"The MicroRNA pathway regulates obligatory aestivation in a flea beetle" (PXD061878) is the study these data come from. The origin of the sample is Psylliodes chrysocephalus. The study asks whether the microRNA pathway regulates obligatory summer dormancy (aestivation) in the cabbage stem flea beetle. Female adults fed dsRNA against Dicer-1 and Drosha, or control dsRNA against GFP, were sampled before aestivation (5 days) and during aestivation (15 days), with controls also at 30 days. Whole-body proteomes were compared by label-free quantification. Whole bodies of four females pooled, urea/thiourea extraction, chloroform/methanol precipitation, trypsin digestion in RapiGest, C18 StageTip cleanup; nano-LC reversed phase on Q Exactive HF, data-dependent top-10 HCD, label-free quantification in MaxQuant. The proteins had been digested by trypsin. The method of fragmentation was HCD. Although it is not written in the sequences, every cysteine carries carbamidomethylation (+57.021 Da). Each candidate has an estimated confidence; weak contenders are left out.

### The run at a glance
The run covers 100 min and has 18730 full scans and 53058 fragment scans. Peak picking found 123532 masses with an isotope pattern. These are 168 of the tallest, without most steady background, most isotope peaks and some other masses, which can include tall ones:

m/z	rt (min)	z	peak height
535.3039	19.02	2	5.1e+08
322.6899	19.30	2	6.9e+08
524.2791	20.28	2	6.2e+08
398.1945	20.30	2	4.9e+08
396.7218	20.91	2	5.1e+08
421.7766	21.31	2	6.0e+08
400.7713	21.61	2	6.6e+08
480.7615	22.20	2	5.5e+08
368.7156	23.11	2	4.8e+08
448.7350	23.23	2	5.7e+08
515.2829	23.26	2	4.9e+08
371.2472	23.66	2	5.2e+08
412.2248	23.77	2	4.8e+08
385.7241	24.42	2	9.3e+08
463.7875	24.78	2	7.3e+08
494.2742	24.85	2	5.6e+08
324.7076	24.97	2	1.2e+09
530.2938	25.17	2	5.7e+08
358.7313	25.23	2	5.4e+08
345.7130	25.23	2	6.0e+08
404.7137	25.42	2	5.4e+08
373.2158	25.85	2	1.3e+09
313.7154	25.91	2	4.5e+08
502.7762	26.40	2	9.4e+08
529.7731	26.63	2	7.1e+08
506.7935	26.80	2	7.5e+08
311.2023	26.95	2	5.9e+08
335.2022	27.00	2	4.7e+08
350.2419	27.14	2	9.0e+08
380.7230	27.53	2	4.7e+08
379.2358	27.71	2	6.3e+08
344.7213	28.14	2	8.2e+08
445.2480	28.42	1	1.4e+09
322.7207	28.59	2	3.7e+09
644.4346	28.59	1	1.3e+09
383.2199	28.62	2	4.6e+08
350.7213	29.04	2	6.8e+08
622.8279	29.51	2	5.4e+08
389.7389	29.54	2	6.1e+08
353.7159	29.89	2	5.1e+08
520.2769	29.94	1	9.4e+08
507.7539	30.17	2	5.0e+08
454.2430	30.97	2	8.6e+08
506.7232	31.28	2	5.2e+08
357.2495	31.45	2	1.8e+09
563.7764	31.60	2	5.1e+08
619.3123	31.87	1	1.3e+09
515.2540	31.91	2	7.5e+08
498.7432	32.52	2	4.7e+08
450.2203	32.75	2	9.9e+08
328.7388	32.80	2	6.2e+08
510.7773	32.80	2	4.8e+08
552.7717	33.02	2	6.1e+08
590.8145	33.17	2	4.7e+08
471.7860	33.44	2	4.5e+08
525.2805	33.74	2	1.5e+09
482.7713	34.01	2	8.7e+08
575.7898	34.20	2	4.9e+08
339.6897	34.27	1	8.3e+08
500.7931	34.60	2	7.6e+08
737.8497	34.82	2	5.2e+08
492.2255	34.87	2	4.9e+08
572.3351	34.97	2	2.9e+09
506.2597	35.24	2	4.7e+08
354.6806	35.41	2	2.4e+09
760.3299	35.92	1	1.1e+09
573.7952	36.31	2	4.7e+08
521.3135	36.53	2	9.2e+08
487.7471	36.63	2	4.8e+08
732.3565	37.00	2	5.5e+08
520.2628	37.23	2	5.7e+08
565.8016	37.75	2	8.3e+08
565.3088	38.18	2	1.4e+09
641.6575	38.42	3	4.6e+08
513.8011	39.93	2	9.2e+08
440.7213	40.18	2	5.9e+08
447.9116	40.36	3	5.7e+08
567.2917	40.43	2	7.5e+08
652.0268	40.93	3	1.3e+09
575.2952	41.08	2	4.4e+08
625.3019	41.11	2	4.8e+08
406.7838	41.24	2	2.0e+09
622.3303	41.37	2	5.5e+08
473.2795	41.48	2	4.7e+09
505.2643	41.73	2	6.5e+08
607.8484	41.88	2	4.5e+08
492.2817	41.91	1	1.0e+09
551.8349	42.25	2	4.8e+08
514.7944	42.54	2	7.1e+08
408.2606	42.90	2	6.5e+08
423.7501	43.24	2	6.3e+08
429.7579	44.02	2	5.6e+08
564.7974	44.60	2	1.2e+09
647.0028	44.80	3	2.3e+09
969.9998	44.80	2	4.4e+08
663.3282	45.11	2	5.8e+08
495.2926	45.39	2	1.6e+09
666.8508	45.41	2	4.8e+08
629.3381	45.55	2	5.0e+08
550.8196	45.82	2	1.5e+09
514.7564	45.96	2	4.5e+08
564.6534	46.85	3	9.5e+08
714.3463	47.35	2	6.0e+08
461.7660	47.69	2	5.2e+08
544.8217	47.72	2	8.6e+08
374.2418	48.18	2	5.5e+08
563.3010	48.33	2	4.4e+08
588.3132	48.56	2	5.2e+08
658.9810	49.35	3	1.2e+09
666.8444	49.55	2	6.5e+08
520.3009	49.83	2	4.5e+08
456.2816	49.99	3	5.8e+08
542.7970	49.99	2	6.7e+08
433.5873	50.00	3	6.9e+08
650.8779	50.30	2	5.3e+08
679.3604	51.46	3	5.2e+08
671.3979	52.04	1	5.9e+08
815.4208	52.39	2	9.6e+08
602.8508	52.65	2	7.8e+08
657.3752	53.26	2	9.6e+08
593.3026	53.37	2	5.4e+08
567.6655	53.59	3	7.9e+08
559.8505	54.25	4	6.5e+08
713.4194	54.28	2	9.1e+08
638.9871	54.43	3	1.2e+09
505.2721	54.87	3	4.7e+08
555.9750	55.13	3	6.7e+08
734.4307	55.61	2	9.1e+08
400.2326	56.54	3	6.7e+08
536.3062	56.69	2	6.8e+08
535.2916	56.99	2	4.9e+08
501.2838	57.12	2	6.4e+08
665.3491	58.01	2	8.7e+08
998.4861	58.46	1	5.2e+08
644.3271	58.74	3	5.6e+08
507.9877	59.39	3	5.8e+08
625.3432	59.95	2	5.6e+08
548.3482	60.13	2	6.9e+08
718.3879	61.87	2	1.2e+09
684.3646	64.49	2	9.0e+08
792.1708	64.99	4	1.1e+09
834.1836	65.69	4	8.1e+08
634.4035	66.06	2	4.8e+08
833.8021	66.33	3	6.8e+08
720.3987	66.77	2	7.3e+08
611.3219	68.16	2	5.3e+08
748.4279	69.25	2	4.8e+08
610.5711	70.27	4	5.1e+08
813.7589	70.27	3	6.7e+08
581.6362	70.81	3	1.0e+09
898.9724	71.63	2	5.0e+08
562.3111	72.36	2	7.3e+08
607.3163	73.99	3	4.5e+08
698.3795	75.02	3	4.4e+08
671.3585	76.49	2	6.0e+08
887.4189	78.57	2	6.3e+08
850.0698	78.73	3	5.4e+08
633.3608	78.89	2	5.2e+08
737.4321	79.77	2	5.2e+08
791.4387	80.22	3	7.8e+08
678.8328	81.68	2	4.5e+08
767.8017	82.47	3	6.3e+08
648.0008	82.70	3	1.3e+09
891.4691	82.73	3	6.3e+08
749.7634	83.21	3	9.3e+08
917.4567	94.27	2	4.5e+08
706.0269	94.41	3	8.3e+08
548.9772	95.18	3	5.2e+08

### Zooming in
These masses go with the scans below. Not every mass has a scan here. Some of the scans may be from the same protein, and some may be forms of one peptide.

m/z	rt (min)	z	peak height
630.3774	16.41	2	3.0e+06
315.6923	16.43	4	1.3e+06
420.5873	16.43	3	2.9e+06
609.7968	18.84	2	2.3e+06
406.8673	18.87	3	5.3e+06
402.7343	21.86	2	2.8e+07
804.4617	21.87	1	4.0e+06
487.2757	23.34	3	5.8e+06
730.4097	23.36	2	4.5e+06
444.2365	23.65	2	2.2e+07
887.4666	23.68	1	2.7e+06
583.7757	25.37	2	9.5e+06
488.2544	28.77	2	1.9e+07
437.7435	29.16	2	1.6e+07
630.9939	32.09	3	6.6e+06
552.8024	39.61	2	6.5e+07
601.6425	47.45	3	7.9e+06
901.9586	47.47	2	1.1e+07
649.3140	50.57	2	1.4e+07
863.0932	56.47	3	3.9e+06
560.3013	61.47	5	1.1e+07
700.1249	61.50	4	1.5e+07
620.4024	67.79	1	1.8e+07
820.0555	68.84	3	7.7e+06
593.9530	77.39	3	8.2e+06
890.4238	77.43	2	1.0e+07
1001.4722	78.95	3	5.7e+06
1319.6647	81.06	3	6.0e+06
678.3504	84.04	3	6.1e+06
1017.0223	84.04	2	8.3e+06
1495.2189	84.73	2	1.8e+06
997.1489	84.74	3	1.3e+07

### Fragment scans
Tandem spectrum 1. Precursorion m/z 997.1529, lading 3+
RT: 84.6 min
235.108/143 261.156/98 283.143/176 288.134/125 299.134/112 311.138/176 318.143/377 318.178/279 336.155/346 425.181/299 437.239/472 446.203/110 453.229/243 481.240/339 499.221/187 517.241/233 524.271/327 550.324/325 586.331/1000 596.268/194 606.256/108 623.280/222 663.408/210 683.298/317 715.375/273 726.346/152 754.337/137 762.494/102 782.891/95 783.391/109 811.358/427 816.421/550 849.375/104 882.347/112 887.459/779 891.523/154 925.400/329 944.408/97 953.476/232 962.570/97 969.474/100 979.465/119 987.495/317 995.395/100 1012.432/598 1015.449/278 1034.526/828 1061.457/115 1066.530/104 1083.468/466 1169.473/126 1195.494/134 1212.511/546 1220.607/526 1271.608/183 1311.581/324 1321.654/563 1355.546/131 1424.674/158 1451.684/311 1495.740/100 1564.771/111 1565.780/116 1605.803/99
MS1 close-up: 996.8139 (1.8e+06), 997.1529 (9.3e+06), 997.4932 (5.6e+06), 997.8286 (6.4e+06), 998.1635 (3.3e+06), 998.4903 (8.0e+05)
Top hit: SFTYPSNFAPPLEILVEASNGASDYGNK selected as M+1, probability 0.99
From: Phosphoribosylformylglycinamidine synthase (PSYICH_LOCUS4758, A0A9P0CKA6)
Fragment assignments: {"261.156": "y2", "318.178": "y3", "481.240": "y4", "754.337": "y7", "811.358": "y8", "925.400": "y9", "1012.432": "y10", "1083.468": "y11", "1212.511": "y12", "1311.581": "y13", "1424.674": "y14", "987.495": "y19^2", "235.108": "b2", "336.155": "b3", "499.221": "b4", "596.268": "b5", "683.298": "b6", "944.408": "b8", "1015.449": "b9", "1451.684": "b13", "1564.771": "b14", "1195.494": "y12-NH3", "318.143": "b3-H2O", "299.134": "internal PSN", "437.239": "internal PPLE", "446.203": "internal PSNF", "517.241": "internal PSNFA", "550.324": "internal PPLEI", "663.408": "internal PPLEIL", "1565.780": "b14 13C"}

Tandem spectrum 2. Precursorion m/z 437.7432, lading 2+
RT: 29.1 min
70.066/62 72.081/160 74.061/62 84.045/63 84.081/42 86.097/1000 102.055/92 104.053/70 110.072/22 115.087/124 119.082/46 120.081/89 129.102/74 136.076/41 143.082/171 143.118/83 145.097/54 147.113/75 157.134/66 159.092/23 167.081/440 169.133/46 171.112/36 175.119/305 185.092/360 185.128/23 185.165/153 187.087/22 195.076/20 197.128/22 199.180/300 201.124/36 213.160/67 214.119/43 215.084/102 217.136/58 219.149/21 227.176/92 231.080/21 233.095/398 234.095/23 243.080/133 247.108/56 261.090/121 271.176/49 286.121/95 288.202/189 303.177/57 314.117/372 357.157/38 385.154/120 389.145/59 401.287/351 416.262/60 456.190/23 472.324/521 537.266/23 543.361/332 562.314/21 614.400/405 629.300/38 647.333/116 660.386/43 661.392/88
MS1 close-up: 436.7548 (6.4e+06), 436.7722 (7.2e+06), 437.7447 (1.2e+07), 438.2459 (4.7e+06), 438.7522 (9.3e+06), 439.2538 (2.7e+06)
Top hit: EMAAALIR, probability 0.99
From: Phosphoribosylformylglycinamidine synthase (PSYICH_LOCUS4758, A0A9P0CKA6)
Fragment assignments: {"175.119": "y1", "288.202": "y2", "401.287": "y3", "472.324": "y4", "543.361": "y5", "614.400": "y6", "261.090": "b2", "271.176": "y2-NH3", "243.080": "b2-H2O", "314.117": "b3-H2O", "385.154": "b4-H2O", "456.190": "b5-H2O", "102.055": "a1", "233.095": "a2", "115.087": "internal AA-CO", "143.082": "internal AA", "157.134": "internal AL-CO", "185.128": "internal AL", "199.180": "internal LI-CO", "214.119": "internal AAA", "227.176": "internal LI", "84.045": "Imm-E-H2O", "86.097": "Imm-L/I", "104.053": "Imm-M"}

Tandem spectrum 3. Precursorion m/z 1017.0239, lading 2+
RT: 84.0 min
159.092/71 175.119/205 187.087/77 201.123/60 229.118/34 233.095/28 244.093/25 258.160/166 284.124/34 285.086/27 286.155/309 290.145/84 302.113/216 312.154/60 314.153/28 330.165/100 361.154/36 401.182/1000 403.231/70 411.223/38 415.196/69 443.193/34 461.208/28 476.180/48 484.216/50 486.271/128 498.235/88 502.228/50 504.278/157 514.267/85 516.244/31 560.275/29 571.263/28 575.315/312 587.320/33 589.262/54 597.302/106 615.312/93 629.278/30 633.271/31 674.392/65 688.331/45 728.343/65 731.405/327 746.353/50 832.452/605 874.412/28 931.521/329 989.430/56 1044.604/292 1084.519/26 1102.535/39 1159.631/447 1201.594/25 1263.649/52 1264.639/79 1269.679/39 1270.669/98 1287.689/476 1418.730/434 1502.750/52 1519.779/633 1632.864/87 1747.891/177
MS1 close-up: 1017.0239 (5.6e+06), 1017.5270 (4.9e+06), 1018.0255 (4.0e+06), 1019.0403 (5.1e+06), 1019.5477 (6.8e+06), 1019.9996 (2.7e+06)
Top hit: VWDITMQDLVTGVATLDR, probability 0.99
From: Phosphoribosylformylglycinamidine synthase (PSYICH_LOCUS4758, A0A9P0CKA6)
Fragment assignments: {"175.119": "y1", "290.145": "y2", "403.231": "y3", "504.278": "y4", "575.315": "y5", "731.405": "y7", "832.452": "y8", "931.521": "y9", "1044.604": "y10", "1159.631": "y11", "1287.689": "y12", "1418.730": "y13", "1519.779": "y14", "1632.864": "y15", "1747.891": "y16", "286.155": "b2", "401.182": "b3", "514.267": "b4", "615.312": "b5", "746.353": "b6", "874.412": "b7", "1201.594": "b10", "486.271": "y4-H2O", "1269.679": "y12-H2O", "1270.669": "y12-NH3", "1502.750": "y14-NH3", "597.302": "b5-H2O", "728.343": "b6-H2O", "1084.519": "b9-H2O", "258.160": "a2", "587.320": "a5", "201.123": "internal VT", "229.118": "internal DI", "233.095": "internal TM", "244.093": "internal QD", "302.113": "internal WD", "312.154": "internal DIT-H2O", "330.165": "internal DIT", "361.154": "internal TMQ", "415.196": "internal WDI", "461.208": "internal DITM", "476.180": "internal TMQD", "516.244": "internal WDIT", "159.092": "Imm-W"}

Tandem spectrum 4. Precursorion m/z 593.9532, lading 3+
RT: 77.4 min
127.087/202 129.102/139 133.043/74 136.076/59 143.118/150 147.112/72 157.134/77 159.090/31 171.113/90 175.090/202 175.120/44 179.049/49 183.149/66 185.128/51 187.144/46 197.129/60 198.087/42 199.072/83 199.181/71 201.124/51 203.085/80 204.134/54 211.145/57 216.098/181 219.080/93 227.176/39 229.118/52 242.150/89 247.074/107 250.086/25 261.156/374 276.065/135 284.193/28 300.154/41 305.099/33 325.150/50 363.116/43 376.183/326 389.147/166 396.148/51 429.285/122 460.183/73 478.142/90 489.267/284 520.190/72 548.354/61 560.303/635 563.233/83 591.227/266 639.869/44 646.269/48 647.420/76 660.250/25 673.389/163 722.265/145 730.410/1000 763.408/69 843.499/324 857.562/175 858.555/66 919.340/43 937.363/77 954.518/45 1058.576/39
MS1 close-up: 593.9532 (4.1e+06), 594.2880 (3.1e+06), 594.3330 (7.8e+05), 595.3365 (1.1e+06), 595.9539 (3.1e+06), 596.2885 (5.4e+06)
Top hit: AMCDLMSQLGIAIDGGK, probability 0.99
From: Phosphoribosylformylglycinamidine synthase (PSYICH_LOCUS4758, A0A9P0CKA6)
Fragment assignments: {"147.112": "y1", "204.134": "y2", "261.156": "y3", "376.183": "y4", "489.267": "y5", "560.303": "y6", "673.389": "y7", "730.410": "y8", "843.499": "y9", "1058.576": "y11", "203.085": "b2", "363.116": "b3", "478.142": "b4", "591.227": "b5", "722.265": "b6", "937.363": "b8", "129.102": "y1-H2O", "954.518": "y10-NH3", "919.340": "b8-H2O", "175.090": "a2", "563.233": "a5", "143.118": "internal LG-CO", "157.134": "internal IA-CO", "171.113": "internal LG", "185.128": "internal IA", "198.087": "internal SQ-H2O", "201.124": "internal DL-CO", "216.098": "internal SQ", "219.080": "internal MS", "229.118": "internal DL", "242.150": "internal QL", "276.065": "internal CD", "300.154": "internal AID", "389.147": "internal CDL", "520.190": "internal MCDL", "133.043": "Imm-C(cam)"}

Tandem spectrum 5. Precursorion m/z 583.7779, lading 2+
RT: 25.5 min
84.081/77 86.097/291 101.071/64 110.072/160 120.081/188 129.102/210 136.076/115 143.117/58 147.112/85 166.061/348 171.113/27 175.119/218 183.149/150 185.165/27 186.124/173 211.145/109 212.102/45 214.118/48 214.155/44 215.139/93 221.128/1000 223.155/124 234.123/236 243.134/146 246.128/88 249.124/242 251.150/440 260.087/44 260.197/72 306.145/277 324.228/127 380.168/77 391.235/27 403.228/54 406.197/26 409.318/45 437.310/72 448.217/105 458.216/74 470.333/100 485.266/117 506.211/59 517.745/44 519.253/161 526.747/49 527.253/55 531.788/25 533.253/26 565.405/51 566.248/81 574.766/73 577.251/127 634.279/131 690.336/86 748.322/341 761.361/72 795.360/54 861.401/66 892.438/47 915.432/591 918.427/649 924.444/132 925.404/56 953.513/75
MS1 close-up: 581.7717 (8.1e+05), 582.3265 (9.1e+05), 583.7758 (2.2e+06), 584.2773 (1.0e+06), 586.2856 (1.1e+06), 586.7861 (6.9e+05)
Top hit: TFGLNDASGER, probability 0.99
From: Phosphoribosylformylglycinamidine synthase (PSYICH_LOCUS4758, A0A9P0CKA6)
Fragment assignments: {"175.119": "y1", "448.217": "y4", "519.253": "y5", "634.279": "y6", "748.322": "y7", "861.401": "y8", "918.427": "y9", "533.253": "y10^2", "249.124": "b2", "306.145": "b3", "221.128": "a2", "574.766": "parent-H2O^2", "143.117": "internal GL-CO", "171.113": "internal GL", "86.097": "Imm-L/I", "120.081": "Imm-F"}

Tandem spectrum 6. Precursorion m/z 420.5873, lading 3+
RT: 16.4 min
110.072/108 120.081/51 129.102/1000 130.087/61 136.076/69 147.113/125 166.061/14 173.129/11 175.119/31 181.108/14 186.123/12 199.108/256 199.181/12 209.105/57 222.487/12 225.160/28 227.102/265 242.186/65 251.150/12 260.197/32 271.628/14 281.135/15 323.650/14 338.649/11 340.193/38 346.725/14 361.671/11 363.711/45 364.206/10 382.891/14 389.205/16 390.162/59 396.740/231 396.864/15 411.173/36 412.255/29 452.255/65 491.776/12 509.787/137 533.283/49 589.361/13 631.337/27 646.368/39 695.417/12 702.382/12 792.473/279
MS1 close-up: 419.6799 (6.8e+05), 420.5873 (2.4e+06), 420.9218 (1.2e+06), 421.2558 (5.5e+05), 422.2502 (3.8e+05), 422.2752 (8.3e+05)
Top hit: LKPEPGHQIIK, probability 0.90
From: Phosphoribosylformylglycinamidine synthase (PSYICH_LOCUS4758, A0A9P0CKA6)
Fragment assignments: {"147.113": "y1", "260.197": "y2", "695.417": "y6", "792.473": "y7", "396.740": "y7^2", "509.787": "y9^2", "340.193": "y9^3", "382.891": "y10^3", "242.186": "b2", "129.102": "y1-H2O", "130.087": "y1-NH3", "452.255": "y8-H2O^2", "225.160": "b2-NH3", "491.776": "b9-H2O^2", "533.283": "internal PGHQI", "646.368": "internal PGHQII", "110.072": "Imm-H"}

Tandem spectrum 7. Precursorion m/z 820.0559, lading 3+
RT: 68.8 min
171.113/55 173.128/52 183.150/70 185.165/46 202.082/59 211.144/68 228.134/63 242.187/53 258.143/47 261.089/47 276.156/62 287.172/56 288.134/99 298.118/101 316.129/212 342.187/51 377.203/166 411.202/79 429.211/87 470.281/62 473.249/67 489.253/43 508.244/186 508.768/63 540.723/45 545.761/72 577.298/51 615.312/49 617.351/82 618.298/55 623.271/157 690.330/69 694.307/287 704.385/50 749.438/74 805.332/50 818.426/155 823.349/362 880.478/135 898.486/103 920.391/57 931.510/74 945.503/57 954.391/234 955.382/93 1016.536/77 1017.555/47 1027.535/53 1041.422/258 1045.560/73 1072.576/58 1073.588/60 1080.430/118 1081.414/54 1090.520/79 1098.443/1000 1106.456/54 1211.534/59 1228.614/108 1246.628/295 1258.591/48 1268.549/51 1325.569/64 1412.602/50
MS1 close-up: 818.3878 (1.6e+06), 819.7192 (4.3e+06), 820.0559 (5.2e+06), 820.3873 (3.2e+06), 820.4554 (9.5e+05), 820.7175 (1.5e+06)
Top hit: EWIKPIMFSGGIGSMEADMTEK selected as M+1, probability 0.99
From: Phosphoribosylformylglycinamidine synthase (PSYICH_LOCUS4758, A0A9P0CKA6)
Fragment assignments: {"276.156": "y2", "377.203": "y3", "508.244": "y4", "623.271": "y5", "694.307": "y6", "823.349": "y7", "954.391": "y8", "1041.422": "y9", "1098.443": "y10", "1211.534": "y11", "1268.549": "y12", "1325.569": "y13", "1412.602": "y14", "316.129": "b2", "429.211": "b3", "898.486": "b7", "1045.560": "b8", "1246.628": "b11", "258.143": "y2-H2O", "805.332": "y7-H2O", "1080.430": "y10-H2O", "1081.414": "y10-NH3", "540.723": "y10-H2O^2", "298.118": "b2-H2O", "411.202": "b3-H2O", "749.438": "b6-H2O", "880.478": "b7-H2O", "1027.535": "b8-H2O", "1228.614": "b11-H2O", "288.134": "a2", "1017.555": "a8", "171.113": "internal GI", "183.150": "internal PI-CO", "202.082": "internal SGG", "211.144": "internal PI", "228.134": "internal GGI", "242.187": "internal IK", "261.089": "internal ME", "342.187": "internal PIM", "470.281": "internal KPIM", "489.253": "internal PIMF"}

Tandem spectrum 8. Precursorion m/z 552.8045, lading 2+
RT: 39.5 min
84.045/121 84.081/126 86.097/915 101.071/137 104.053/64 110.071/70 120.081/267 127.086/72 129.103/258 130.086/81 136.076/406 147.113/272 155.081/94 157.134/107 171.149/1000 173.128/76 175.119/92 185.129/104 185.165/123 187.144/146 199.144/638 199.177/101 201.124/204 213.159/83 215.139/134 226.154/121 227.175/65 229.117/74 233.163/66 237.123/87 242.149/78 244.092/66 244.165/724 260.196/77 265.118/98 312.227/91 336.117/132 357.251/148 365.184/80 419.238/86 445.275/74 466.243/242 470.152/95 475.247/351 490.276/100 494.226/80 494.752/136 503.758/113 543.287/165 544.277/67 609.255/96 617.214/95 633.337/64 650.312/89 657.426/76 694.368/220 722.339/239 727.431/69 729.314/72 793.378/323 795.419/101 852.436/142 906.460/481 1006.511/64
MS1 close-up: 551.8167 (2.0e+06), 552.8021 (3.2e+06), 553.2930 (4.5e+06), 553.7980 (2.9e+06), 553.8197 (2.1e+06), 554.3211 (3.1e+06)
Top hit: VVLALDESMK, probability 0.99
From: Phosphoribosylformylglycinamidine synthase (PSYICH_LOCUS4758, A0A9P0CKA6)
Fragment assignments: {"147.113": "y1", "365.184": "y3", "494.226": "y4", "609.255": "y5", "722.339": "y6", "793.378": "y7", "906.460": "y8", "199.144": "b2", "312.227": "b3", "129.103": "y1-H2O", "130.086": "y1-NH3", "494.752": "y9-NH3^2", "171.149": "a2", "157.134": "internal LA-CO", "185.129": "internal LA", "185.165": "internal VL-CO", "201.124": "internal LD-CO", "213.159": "internal VL", "229.117": "internal LD", "84.045": "Imm-E-H2O", "84.081": "Imm-K-NH3", "86.097": "Imm-L/I", "104.053": "Imm-M"}

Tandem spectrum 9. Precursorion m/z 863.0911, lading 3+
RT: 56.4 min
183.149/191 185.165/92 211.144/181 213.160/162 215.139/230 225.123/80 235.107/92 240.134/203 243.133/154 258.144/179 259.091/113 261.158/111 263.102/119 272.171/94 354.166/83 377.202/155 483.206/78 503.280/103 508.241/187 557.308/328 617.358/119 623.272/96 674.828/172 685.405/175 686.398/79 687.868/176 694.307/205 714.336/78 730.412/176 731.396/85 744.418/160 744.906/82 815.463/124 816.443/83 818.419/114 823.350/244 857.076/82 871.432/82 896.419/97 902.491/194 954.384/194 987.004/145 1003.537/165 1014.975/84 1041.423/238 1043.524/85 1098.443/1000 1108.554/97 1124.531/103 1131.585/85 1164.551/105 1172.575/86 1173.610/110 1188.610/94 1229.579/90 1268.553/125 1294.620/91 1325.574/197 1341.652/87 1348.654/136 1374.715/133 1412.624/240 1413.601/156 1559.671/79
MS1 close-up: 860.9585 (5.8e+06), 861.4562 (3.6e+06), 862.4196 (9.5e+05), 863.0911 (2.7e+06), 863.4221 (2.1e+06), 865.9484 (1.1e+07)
Top hit: KEWIKPIMFSGGIGSMEADMTEK selected as M+2, probability 0.99
From: Phosphoribosylformylglycinamidine synthase (PSYICH_LOCUS4758, A0A9P0CKA6)
Fragment assignments: {"377.202": "y3", "508.241": "y4", "623.272": "y5", "694.307": "y6", "823.350": "y7", "954.384": "y8", "1041.423": "y9", "1098.443": "y10", "1268.553": "y12", "1325.574": "y13", "1412.624": "y14", "1559.671": "y15", "1014.975": "y19^2", "1164.551": "y21^2", "258.144": "b2", "557.308": "b4", "685.405": "b5", "1374.715": "b12", "687.868": "b12^2", "744.418": "b13^2", "816.443": "b15^2", "240.134": "b2-H2O", "183.149": "internal PI-CO", "211.144": "internal PI", "235.107": "internal FS"}

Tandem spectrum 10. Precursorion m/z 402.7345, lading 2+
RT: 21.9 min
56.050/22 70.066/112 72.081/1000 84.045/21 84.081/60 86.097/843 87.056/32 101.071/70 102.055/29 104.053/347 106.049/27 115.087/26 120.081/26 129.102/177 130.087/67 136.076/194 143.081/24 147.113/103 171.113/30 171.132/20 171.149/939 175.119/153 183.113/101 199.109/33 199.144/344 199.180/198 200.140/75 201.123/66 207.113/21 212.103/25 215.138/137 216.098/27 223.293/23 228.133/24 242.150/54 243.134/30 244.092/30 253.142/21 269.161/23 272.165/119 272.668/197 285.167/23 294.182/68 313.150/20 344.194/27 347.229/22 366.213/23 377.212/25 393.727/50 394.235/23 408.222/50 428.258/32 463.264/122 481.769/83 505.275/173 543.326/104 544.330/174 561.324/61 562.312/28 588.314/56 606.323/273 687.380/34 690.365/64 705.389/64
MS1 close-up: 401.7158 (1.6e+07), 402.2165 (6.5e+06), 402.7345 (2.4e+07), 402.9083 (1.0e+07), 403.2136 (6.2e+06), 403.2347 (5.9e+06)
Top hit: VVTPNFK, probability 0.99
From: Phosphoribosylformylglycinamidine synthase (PSYICH_LOCUS4758, A0A9P0CKA6)
Fragment assignments: {"147.113": "y1", "294.182": "y2", "408.222": "y3", "505.275": "y4", "253.142": "y4^2", "606.323": "y5", "705.389": "y6", "199.144": "b2", "129.102": "y1-H2O", "130.087": "y1-NH3", "588.314": "y5-H2O", "687.380": "y6-H2O", "344.194": "y6-H2O^2", "171.149": "a2", "393.727": "parent-H2O^2", "171.113": "internal TP-CO", "183.113": "internal VT-H2O", "199.109": "internal TP", "201.123": "internal VT", "212.103": "internal PN", "313.150": "internal TPN", "70.066": "Imm-P", "72.081": "Imm-V", "84.081": "Imm-K-NH3", "87.056": "Imm-N", "120.081": "Imm-F"}

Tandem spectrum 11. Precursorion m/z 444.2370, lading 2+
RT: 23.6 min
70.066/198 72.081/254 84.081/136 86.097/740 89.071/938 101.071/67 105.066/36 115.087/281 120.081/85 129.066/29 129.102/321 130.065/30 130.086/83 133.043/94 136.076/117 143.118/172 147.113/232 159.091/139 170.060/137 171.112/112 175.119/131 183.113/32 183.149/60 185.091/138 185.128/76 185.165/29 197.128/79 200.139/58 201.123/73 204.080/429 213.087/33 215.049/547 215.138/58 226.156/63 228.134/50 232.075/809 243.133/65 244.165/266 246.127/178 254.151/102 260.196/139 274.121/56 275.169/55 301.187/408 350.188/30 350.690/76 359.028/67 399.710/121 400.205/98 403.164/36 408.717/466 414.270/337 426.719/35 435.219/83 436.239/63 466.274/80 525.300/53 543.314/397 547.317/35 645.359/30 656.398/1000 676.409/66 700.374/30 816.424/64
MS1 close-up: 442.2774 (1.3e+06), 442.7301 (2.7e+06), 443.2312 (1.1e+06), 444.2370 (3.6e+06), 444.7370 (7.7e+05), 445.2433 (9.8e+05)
Top hit: ACLELGPK, probability 0.99
From: Phosphoribosylformylglycinamidine synthase (PSYICH_LOCUS4758, A0A9P0CKA6)
Fragment assignments: {"147.113": "y1", "244.165": "y2", "301.187": "y3", "414.270": "y4", "543.314": "y5", "656.398": "y6", "816.424": "y7", "408.717": "y7^2", "232.075": "b2", "129.102": "y1-H2O", "130.086": "y1-NH3", "226.156": "y2-H2O", "525.300": "y5-H2O", "399.710": "y7-H2O^2", "400.205": "y7-NH3^2", "204.080": "a2", "143.118": "internal LG-CO", "171.112": "internal LG", "215.138": "internal LE-CO", "243.133": "internal LE", "246.127": "internal CL-CO", "274.121": "internal CL", "403.164": "internal CLE", "70.066": "Imm-P", "84.081": "Imm-K-NH3", "86.097": "Imm-L/I", "133.043": "Imm-C(cam)"}

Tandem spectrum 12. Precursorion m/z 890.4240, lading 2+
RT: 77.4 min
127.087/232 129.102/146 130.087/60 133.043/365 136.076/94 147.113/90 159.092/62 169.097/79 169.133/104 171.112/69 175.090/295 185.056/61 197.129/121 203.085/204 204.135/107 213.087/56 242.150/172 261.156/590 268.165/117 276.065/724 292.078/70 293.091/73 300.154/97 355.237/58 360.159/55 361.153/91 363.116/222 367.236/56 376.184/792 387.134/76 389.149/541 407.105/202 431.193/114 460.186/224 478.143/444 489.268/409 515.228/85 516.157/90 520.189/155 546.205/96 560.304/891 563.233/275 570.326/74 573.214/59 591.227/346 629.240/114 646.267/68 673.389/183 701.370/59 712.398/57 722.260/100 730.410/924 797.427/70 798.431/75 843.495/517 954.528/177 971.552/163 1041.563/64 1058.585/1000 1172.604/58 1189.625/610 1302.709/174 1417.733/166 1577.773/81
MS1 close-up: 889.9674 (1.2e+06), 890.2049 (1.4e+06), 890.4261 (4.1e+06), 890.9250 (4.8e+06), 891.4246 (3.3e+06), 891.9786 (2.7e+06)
The same neutral mass as scan 4, at another charge and at about the same time. Recurring here: scan 4's y3, y4, y5, y6, y7, y8, y9 and y11.
Top hit: AMCDLMSQLGIAIDGGK, probability 0.99
From: Phosphoribosylformylglycinamidine synthase (PSYICH_LOCUS4758, A0A9P0CKA6)
Fragment assignments: {"147.113": "y1", "204.135": "y2", "261.156": "y3", "376.184": "y4", "489.268": "y5", "560.304": "y6", "673.389": "y7", "730.410": "y8", "843.495": "y9", "971.552": "y10", "1058.585": "y11", "1189.625": "y12", "1302.709": "y13", "1417.733": "y14", "1577.773": "y15", "203.085": "b2", "363.116": "b3", "478.143": "b4", "591.227": "b5", "129.102": "y1-H2O", "130.087": "y1-NH3", "712.398": "y8-H2O", "954.528": "y10-NH3", "1041.563": "y11-NH3", "1172.604": "y12-NH3", "573.214": "b5-H2O", "175.090": "a2", "563.233": "a5", "171.112": "internal LG", "242.150": "internal QL", "276.065": "internal CD", "292.078": "internal MC", "300.154": "internal AID", "355.237": "internal LGIA", "360.159": "internal DLM", "389.149": "internal CDL", "407.105": "internal MCD", "520.189": "internal MCDL", "133.043": "Imm-C(cam)"}

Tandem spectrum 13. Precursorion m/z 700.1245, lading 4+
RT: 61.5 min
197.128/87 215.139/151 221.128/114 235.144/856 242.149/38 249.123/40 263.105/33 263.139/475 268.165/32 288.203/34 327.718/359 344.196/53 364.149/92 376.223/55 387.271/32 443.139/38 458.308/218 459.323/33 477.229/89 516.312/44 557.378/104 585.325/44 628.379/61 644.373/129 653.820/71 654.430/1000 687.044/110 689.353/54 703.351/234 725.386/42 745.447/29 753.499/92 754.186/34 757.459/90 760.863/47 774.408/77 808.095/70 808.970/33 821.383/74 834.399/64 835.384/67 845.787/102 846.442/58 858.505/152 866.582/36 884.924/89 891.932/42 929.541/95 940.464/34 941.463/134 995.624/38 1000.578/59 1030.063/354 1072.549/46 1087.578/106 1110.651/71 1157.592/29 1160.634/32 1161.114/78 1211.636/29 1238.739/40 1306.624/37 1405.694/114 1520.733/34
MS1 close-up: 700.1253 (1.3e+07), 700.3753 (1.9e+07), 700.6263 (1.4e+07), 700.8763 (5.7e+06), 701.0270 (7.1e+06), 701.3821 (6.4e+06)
Top hit: YVLTFDPDDDKHIKDELVPVAVIR, probability 0.99
From: Phosphoribosylformylglycinamidine synthase (PSYICH_LOCUS4758, A0A9P0CKA6)
Fragment assignments: {"288.203": "y2", "387.271": "y3", "458.308": "y4", "557.378": "y5", "654.430": "y6", "327.718": "y6^2", "753.499": "y7", "866.582": "y8", "995.624": "y9", "1110.651": "y10", "1238.739": "y11", "1030.063": "y18^2", "687.044": "y18^3", "1087.578": "y19^2", "725.386": "y19^3", "1161.114": "y20^2", "774.408": "y20^3", "1211.636": "y21^2", "808.095": "y21^3", "845.787": "y22^3", "263.139": "b2", "376.223": "b3", "235.144": "a2", "197.128": "internal VP", "215.139": "internal LT", "221.128": "internal TF-CO", "249.123": "internal TF", "263.105": "internal FD", "268.165": "internal PVA", "364.149": "internal TFD", "443.139": "internal DPDD"}

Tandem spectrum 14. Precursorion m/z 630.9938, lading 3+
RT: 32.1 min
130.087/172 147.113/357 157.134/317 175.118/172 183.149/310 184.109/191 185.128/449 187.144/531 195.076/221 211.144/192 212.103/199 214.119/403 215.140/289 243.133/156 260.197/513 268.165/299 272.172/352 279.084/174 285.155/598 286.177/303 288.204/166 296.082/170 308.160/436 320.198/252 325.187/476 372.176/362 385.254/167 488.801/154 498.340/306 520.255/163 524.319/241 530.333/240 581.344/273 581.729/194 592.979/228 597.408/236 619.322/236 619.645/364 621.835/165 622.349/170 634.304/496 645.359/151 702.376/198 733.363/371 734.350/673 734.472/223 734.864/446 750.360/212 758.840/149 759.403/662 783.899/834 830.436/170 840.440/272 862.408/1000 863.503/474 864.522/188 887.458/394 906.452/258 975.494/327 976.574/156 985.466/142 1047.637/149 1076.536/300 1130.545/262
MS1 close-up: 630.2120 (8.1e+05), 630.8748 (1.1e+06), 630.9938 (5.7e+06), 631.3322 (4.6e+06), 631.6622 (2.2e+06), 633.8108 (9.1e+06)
Top hit: NPIVSIHDQGAGGN[Deamidated]GNVLK, probability 0.95
From: Phosphoribosylformylglycinamidine synthase (PSYICH_LOCUS4758, A0A9P0CKA6)
Fragment assignments: {"147.113": "y1", "260.197": "y2", "530.333": "y5", "645.359": "y6", "702.376": "y7", "759.403": "y8", "830.436": "y9", "887.458": "y10", "1130.545": "y12", "634.304": "y13^2", "783.899": "y16^2", "840.440": "y17^2", "592.979": "y18^3", "212.103": "b2", "325.187": "b3", "130.087": "y1-NH3", "195.076": "b2-NH3", "308.160": "b3-NH3", "184.109": "a2"}

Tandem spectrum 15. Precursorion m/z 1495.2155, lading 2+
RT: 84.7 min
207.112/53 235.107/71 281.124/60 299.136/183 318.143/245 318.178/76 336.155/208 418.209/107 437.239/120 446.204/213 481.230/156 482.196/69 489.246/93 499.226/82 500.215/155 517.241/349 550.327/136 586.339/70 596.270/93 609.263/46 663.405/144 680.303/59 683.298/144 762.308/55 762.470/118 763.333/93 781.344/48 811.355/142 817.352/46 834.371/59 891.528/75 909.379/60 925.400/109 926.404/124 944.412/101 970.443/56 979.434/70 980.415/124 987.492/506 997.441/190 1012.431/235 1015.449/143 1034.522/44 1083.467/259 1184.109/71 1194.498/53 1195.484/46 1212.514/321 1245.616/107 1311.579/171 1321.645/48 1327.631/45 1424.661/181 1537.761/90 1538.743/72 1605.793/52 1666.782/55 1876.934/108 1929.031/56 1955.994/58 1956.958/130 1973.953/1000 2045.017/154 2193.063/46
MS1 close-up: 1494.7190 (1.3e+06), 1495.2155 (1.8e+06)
Top hit: SFTYPSNFAPPLEILVEASNGASDYGNK selected as M+1, probability 0.99
From: Phosphoribosylformylglycinamidine synthase (PSYICH_LOCUS4758, A0A9P0CKA6)
Fragment assignments: {"318.178": "y3", "811.355": "y8", "925.400": "y9", "1012.431": "y10", "1083.467": "y11", "1212.514": "y12", "1311.579": "y13", "1424.661": "y14", "1666.782": "y16", "1876.934": "y18", "987.492": "y19^2", "2045.017": "y20", "1245.616": "y24^2", "235.107": "b2", "336.155": "b3", "596.270": "b5", "683.298": "b6", "944.412": "b8", "1015.449": "b9", "1194.498": "y12-H2O", "1195.484": "y12-NH3", "1956.958": "y19-NH3", "318.143": "b3-H2O", "926.404": "b8-H2O", "997.441": "b9-H2O", "207.112": "a2", "281.124": "internal PSN-H2O", "299.136": "internal PSN", "437.239": "internal PPLE", "446.204": "internal PSNF", "517.241": "internal PSNFA", "550.327": "internal PPLEI", "663.405": "internal PPLEIL"}

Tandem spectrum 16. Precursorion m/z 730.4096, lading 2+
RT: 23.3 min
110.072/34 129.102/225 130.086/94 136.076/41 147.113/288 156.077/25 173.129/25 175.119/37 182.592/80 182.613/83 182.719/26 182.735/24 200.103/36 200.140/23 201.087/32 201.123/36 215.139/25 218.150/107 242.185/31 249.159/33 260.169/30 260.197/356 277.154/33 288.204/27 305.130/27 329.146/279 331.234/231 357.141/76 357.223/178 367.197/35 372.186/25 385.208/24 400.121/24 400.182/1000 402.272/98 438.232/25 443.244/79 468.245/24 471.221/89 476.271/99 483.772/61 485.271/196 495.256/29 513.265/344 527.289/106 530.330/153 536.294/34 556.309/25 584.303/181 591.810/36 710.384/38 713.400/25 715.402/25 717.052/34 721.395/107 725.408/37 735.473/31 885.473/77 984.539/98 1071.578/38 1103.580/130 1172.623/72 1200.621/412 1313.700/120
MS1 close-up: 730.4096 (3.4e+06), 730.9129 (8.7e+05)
Top hit: SLRPVTSGSVSELK, probability 0.99
From: Phosphoribosylformylglycinamidine synthase (PSYICH_LOCUS4758, A0A9P0CKA6)
Fragment assignments: {"147.113": "y1", "260.197": "y2", "476.271": "y4", "1103.580": "y11", "201.123": "b2", "357.223": "b3", "885.473": "b9", "443.244": "b9^2", "984.539": "b10", "1071.578": "b11", "536.294": "b11^2", "1200.621": "b12", "1313.700": "b13", "129.102": "y1-H2O", "130.086": "y1-NH3", "242.185": "y2-H2O", "495.256": "y10-NH3^2", "483.772": "b10-H2O^2", "527.289": "b11-H2O^2", "591.810": "b12-H2O^2", "173.129": "a2", "1172.623": "a12", "721.395": "parent-H2O^2", "385.208": "internal PVTS"}

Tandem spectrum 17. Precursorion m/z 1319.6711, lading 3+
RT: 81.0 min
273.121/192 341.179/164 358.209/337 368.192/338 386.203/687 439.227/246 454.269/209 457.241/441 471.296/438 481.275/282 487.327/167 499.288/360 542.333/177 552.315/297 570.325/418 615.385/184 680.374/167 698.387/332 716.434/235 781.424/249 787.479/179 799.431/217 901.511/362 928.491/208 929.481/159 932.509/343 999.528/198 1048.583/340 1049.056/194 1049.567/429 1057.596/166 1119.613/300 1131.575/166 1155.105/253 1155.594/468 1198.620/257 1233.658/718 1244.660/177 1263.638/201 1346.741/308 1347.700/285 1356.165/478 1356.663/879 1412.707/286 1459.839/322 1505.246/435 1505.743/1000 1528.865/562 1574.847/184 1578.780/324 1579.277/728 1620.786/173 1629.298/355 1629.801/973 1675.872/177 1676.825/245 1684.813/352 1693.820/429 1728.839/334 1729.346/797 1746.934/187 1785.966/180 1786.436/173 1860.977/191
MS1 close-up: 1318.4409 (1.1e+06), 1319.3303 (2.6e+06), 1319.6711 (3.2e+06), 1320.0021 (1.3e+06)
Top hit: LGGSALAQTFGQLGEESPDVHNATDLINAFNATQQLVK selected as M+2, probability 0.98
From: Phosphoribosylformylglycinamidine synthase (PSYICH_LOCUS4758, A0A9P0CKA6)
Fragment assignments: {"487.327": "y4", "615.385": "y5", "716.434": "y6", "901.511": "y8", "1048.583": "y9", "1119.613": "y10", "1233.658": "y11", "1346.741": "y12", "1459.839": "y13", "1574.847": "y14", "1746.934": "y16", "1860.977": "y17", "999.528": "y18^2", "1049.056": "y19^2", "1155.105": "y21^2", "1198.620": "y22^2", "1356.165": "y25^2", "1412.707": "y26^2", "1505.246": "y28^2", "1578.780": "y29^2", "1629.298": "y30^2", "1728.839": "y32^2", "386.203": "b5", "499.288": "b6", "570.325": "b7", "698.387": "b8", "799.431": "b9", "1131.575": "b12", "1244.660": "b13", "1620.786": "y30-NH3^2", "1684.813": "y31-NH3^2", "368.192": "b5-H2O", "481.275": "b6-H2O", "552.315": "b7-H2O", "680.374": "b8-H2O", "781.424": "b9-H2O", "928.491": "b10-H2O", "929.481": "b10-NH3", "358.209": "a5", "471.296": "a6", "542.333": "a7", "273.121": "internal GGSA", "1049.567": "y19^2 13C", "1356.663": "y25^2 13C", "1505.743": "y28^2 13C", "1579.277": "y29^2 13C", "1629.801": "y30^2 13C", "1729.346": "y32^2 13C"}

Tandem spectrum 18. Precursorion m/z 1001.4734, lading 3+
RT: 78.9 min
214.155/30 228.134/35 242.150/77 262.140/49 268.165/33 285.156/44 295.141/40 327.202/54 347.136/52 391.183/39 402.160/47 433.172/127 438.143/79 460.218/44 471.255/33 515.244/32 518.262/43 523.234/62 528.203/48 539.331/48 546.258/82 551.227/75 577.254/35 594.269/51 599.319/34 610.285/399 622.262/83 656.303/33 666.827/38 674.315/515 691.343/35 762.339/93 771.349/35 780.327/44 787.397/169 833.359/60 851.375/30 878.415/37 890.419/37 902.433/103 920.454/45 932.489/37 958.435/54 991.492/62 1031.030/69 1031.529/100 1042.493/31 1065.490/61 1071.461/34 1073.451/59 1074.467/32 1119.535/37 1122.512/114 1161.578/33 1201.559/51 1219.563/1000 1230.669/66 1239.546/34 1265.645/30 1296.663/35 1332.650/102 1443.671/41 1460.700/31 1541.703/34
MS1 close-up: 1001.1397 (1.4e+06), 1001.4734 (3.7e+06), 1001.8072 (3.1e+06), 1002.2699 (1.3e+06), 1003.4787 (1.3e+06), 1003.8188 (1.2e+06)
Top hit: GGYCIAGTAGYSVGNLQIPGYDLPWEDK selected as M+1, probability 0.99
From: Phosphoribosylformylglycinamidine synthase (PSYICH_LOCUS4758, A0A9P0CKA6)
Fragment assignments: {"262.140": "y2", "391.183": "y3", "577.254": "y4", "674.315": "y5", "787.397": "y6", "902.433": "y7", "1065.490": "y8", "1122.512": "y9", "1219.563": "y10", "610.285": "y10^2", "1332.650": "y11", "666.827": "y11^2", "1460.700": "y12", "438.143": "b4", "551.227": "b5", "622.262": "b6", "780.327": "b8", "851.375": "b9", "1071.461": "b11", "1541.703": "b16", "656.303": "y5-H2O", "1201.559": "y10-H2O", "1443.671": "y12-NH3", "833.359": "b9-H2O", "1239.546": "b13-H2O", "523.234": "a5", "594.269": "a6", "214.155": "internal LQ-CO", "228.134": "internal NL", "242.150": "internal LQ", "268.165": "internal IPG", "285.156": "internal GNL", "433.172": "internal PGYD", "546.258": "internal PGYDL"}

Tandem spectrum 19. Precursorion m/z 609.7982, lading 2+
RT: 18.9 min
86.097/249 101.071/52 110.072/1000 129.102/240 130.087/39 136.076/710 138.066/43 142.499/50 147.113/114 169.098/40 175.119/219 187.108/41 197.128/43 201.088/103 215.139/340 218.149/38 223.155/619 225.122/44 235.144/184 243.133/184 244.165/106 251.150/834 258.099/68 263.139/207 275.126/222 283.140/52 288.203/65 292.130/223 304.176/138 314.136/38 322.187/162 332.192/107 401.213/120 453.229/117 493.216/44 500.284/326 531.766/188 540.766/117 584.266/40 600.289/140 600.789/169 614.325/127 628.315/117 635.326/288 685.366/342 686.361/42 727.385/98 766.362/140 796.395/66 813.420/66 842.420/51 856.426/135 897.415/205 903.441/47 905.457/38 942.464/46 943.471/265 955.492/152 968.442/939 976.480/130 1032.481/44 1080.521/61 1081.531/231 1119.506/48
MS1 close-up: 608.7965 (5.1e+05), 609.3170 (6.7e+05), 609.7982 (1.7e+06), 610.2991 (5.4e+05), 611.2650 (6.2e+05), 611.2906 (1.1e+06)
Top hit: HLAMMPHPER, probability 0.99
From: Phosphoribosylformylglycinamidine synthase (PSYICH_LOCUS4758, A0A9P0CKA6)
Fragment assignments: {"175.119": "y1", "401.213": "y3", "635.326": "y5", "766.362": "y6", "897.415": "y7", "968.442": "y8", "1081.531": "y9", "251.150": "b2", "322.187": "b3", "453.229": "b4", "584.266": "b5", "304.176": "b3-H2O", "223.155": "a2", "600.789": "parent-H2O^2", "86.097": "Imm-L/I", "110.072": "Imm-H"}
Another precursor seems to contribute: ELYQANPANAK [z=2] - y1 147.113, y2 218.149, b2 243.133, y3 332.192, y5 500.284, y6 614.325, y7 685.366, y8 813.420, y9 976.480

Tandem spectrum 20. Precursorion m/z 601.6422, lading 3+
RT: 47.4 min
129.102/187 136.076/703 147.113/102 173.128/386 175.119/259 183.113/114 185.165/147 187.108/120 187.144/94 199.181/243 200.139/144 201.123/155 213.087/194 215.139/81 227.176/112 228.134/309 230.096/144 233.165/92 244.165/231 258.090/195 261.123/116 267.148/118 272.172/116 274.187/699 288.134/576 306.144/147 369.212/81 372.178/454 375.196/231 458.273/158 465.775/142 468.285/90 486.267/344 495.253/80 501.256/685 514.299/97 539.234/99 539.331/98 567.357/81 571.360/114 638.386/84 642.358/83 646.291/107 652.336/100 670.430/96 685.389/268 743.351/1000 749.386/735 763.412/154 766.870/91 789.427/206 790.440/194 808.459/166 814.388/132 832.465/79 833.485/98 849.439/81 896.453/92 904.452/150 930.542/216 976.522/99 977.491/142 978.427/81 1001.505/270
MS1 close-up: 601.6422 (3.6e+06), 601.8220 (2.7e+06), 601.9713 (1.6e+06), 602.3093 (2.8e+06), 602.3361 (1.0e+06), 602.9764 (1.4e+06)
Top hit: APGTLVVSTYAPCPDVR, probability 0.90
From: Phosphoribosylformylglycinamidine synthase (PSYICH_LOCUS4758, A0A9P0CKA6)
Fragment assignments: {"175.119": "y1", "274.187": "y2", "486.267": "y4", "646.291": "y5", "743.351": "y6", "372.178": "y6^2", "814.388": "y7", "638.386": "b7", "808.459": "b9-H2O", "369.212": "internal PGTL", "136.076": "Imm-Y"}

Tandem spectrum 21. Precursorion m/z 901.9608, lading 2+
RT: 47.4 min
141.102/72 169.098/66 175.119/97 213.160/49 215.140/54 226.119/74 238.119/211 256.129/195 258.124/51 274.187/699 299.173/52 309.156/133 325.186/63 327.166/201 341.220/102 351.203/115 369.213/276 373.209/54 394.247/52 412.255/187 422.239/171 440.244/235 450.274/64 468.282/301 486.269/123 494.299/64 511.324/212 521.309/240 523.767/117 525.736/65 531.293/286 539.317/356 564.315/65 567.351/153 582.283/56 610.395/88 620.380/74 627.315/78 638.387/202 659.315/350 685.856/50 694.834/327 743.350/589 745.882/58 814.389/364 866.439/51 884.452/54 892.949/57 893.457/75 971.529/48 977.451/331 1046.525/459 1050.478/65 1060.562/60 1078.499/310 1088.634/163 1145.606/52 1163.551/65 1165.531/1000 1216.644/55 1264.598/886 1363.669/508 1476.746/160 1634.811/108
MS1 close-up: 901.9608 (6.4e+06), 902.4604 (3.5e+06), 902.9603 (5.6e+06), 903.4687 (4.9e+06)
Same neutral mass as scan 20, at another charge and at about the same time. The peaks in common include that scan's b7, y1, y2, y4, y6 and y7.
Top hit: APGTLVVSTYAPCPDVR, probability 0.99
From: Phosphoribosylformylglycinamidine synthase (PSYICH_LOCUS4758, A0A9P0CKA6)
Fragment assignments: {"175.119": "y1", "274.187": "y2", "486.269": "y4", "743.350": "y6", "814.389": "y7", "977.451": "y8", "1078.499": "y9", "1165.531": "y10", "1264.598": "y11", "1363.669": "y12", "1476.746": "y13", "1634.811": "y15", "866.439": "y16^2", "169.098": "b2", "226.119": "b3", "327.166": "b4", "539.317": "b6", "638.387": "b7", "1060.562": "b11", "309.156": "b4-H2O", "422.239": "b5-H2O", "521.309": "b6-H2O", "620.380": "b7-H2O", "141.102": "a2", "299.173": "a4", "511.324": "a6", "610.395": "a7", "892.949": "parent-H2O^2", "213.160": "internal LV", "215.140": "internal TL", "238.119": "internal PGT-H2O", "256.129": "internal PGT", "369.213": "internal PGTL", "468.282": "internal PGTLV", "567.351": "internal PGTLVV", "893.457": "parent-H2O^2 13C"}

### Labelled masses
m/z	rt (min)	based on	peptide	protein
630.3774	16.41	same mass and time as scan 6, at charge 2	LKPEPGHQIIK	Phosphoribosylformylglycinamidine synthase (A0A9P0CKA6)
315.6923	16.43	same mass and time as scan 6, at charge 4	LKPEPGHQIIK	Phosphoribosylformylglycinamidine synthase (A0A9P0CKA6)
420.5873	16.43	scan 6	LKPEPGHQIIK	Phosphoribosylformylglycinamidine synthase (A0A9P0CKA6)
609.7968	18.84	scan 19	HLAMMPHPER	Phosphoribosylformylglycinamidine synthase (A0A9P0CKA6)
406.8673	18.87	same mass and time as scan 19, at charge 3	HLAMMPHPER	Phosphoribosylformylglycinamidine synthase (A0A9P0CKA6)
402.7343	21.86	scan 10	VVTPNFK	Phosphoribosylformylglycinamidine synthase (A0A9P0CKA6)
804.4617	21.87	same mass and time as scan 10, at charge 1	VVTPNFK	Phosphoribosylformylglycinamidine synthase (A0A9P0CKA6)
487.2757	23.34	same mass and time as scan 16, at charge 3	SLRPVTSGSVSELK	Phosphoribosylformylglycinamidine synthase (A0A9P0CKA6)
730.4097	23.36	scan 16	SLRPVTSGSVSELK	Phosphoribosylformylglycinamidine synthase (A0A9P0CKA6)
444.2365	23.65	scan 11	ACLELGPK	Phosphoribosylformylglycinamidine synthase (A0A9P0CKA6)
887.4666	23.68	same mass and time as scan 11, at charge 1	ACLELGPK	Phosphoribosylformylglycinamidine synthase (A0A9P0CKA6)
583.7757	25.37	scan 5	TFGLNDASGER	Phosphoribosylformylglycinamidine synthase (A0A9P0CKA6)
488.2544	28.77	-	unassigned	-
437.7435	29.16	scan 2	EMAAALIR	Phosphoribosylformylglycinamidine synthase (A0A9P0CKA6)
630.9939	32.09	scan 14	NPIVSIHDQGAGGN[Deamidated]GNVLK	Phosphoribosylformylglycinamidine synthase (A0A9P0CKA6)
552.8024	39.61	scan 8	VVLALDESMK	Phosphoribosylformylglycinamidine synthase (A0A9P0CKA6)
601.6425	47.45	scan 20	APGTLVVSTYAPCPDVR	Phosphoribosylformylglycinamidine synthase (A0A9P0CKA6)
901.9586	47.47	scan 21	APGTLVVSTYAPCPDVR	Phosphoribosylformylglycinamidine synthase (A0A9P0CKA6)
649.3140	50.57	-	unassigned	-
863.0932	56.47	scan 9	KEWIKPIMFSGGIGSMEADMTEK selected as M+2	Phosphoribosylformylglycinamidine synthase (A0A9P0CKA6)
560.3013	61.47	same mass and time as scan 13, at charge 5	YVLTFDPDDDKHIKDELVPVAVIR	Phosphoribosylformylglycinamidine synthase (A0A9P0CKA6)
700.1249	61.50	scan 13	YVLTFDPDDDKHIKDELVPVAVIR	Phosphoribosylformylglycinamidine synthase (A0A9P0CKA6)
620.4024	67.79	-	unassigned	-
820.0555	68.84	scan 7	EWIKPIMFSGGIGSMEADMTEK selected as M+1	Phosphoribosylformylglycinamidine synthase (A0A9P0CKA6)
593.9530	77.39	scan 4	AMCDLMSQLGIAIDGGK	Phosphoribosylformylglycinamidine synthase (A0A9P0CKA6)
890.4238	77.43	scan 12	AMCDLMSQLGIAIDGGK	Phosphoribosylformylglycinamidine synthase (A0A9P0CKA6)
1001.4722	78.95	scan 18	GGYCIAGTAGYSVGNLQIPGYDLPWEDK selected as M+1	Phosphoribosylformylglycinamidine synthase (A0A9P0CKA6)
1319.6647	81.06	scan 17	LGGSALAQTFGQLGEESPDVHNATDLINAFNATQQLVK selected as M+2	Phosphoribosylformylglycinamidine synthase (A0A9P0CKA6)
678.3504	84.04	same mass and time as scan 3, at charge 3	VWDITMQDLVTGVATLDR	Phosphoribosylformylglycinamidine synthase (A0A9P0CKA6)
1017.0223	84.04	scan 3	VWDITMQDLVTGVATLDR	Phosphoribosylformylglycinamidine synthase (A0A9P0CKA6)
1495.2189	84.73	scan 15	SFTYPSNFAPPLEILVEASNGASDYGNK selected as M+1	Phosphoribosylformylglycinamidine synthase (A0A9P0CKA6)
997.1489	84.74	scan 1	SFTYPSNFAPPLEILVEASNGASDYGNK selected as M+1	Phosphoribosylformylglycinamidine synthase (A0A9P0CKA6)

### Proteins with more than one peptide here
- Scans 1, 2, 3, 4, 5, 6, 7, 8, 9, 10, 11, 12, 13, 14, 15, 16, 17, 18, 19, 20 and 21: 18 peptides of Phosphoribosylformylglycinamidine synthase (PSYICH_LOCUS4758, A0A9P0CKA6). These scans cover residues 10-23, 67-122, 134-178, 228-254, 325-334, 500-516, 532-548, 550-556, 578-615, 757-780, 789-796, 801-818 and 992-1001 of its 1044 residues.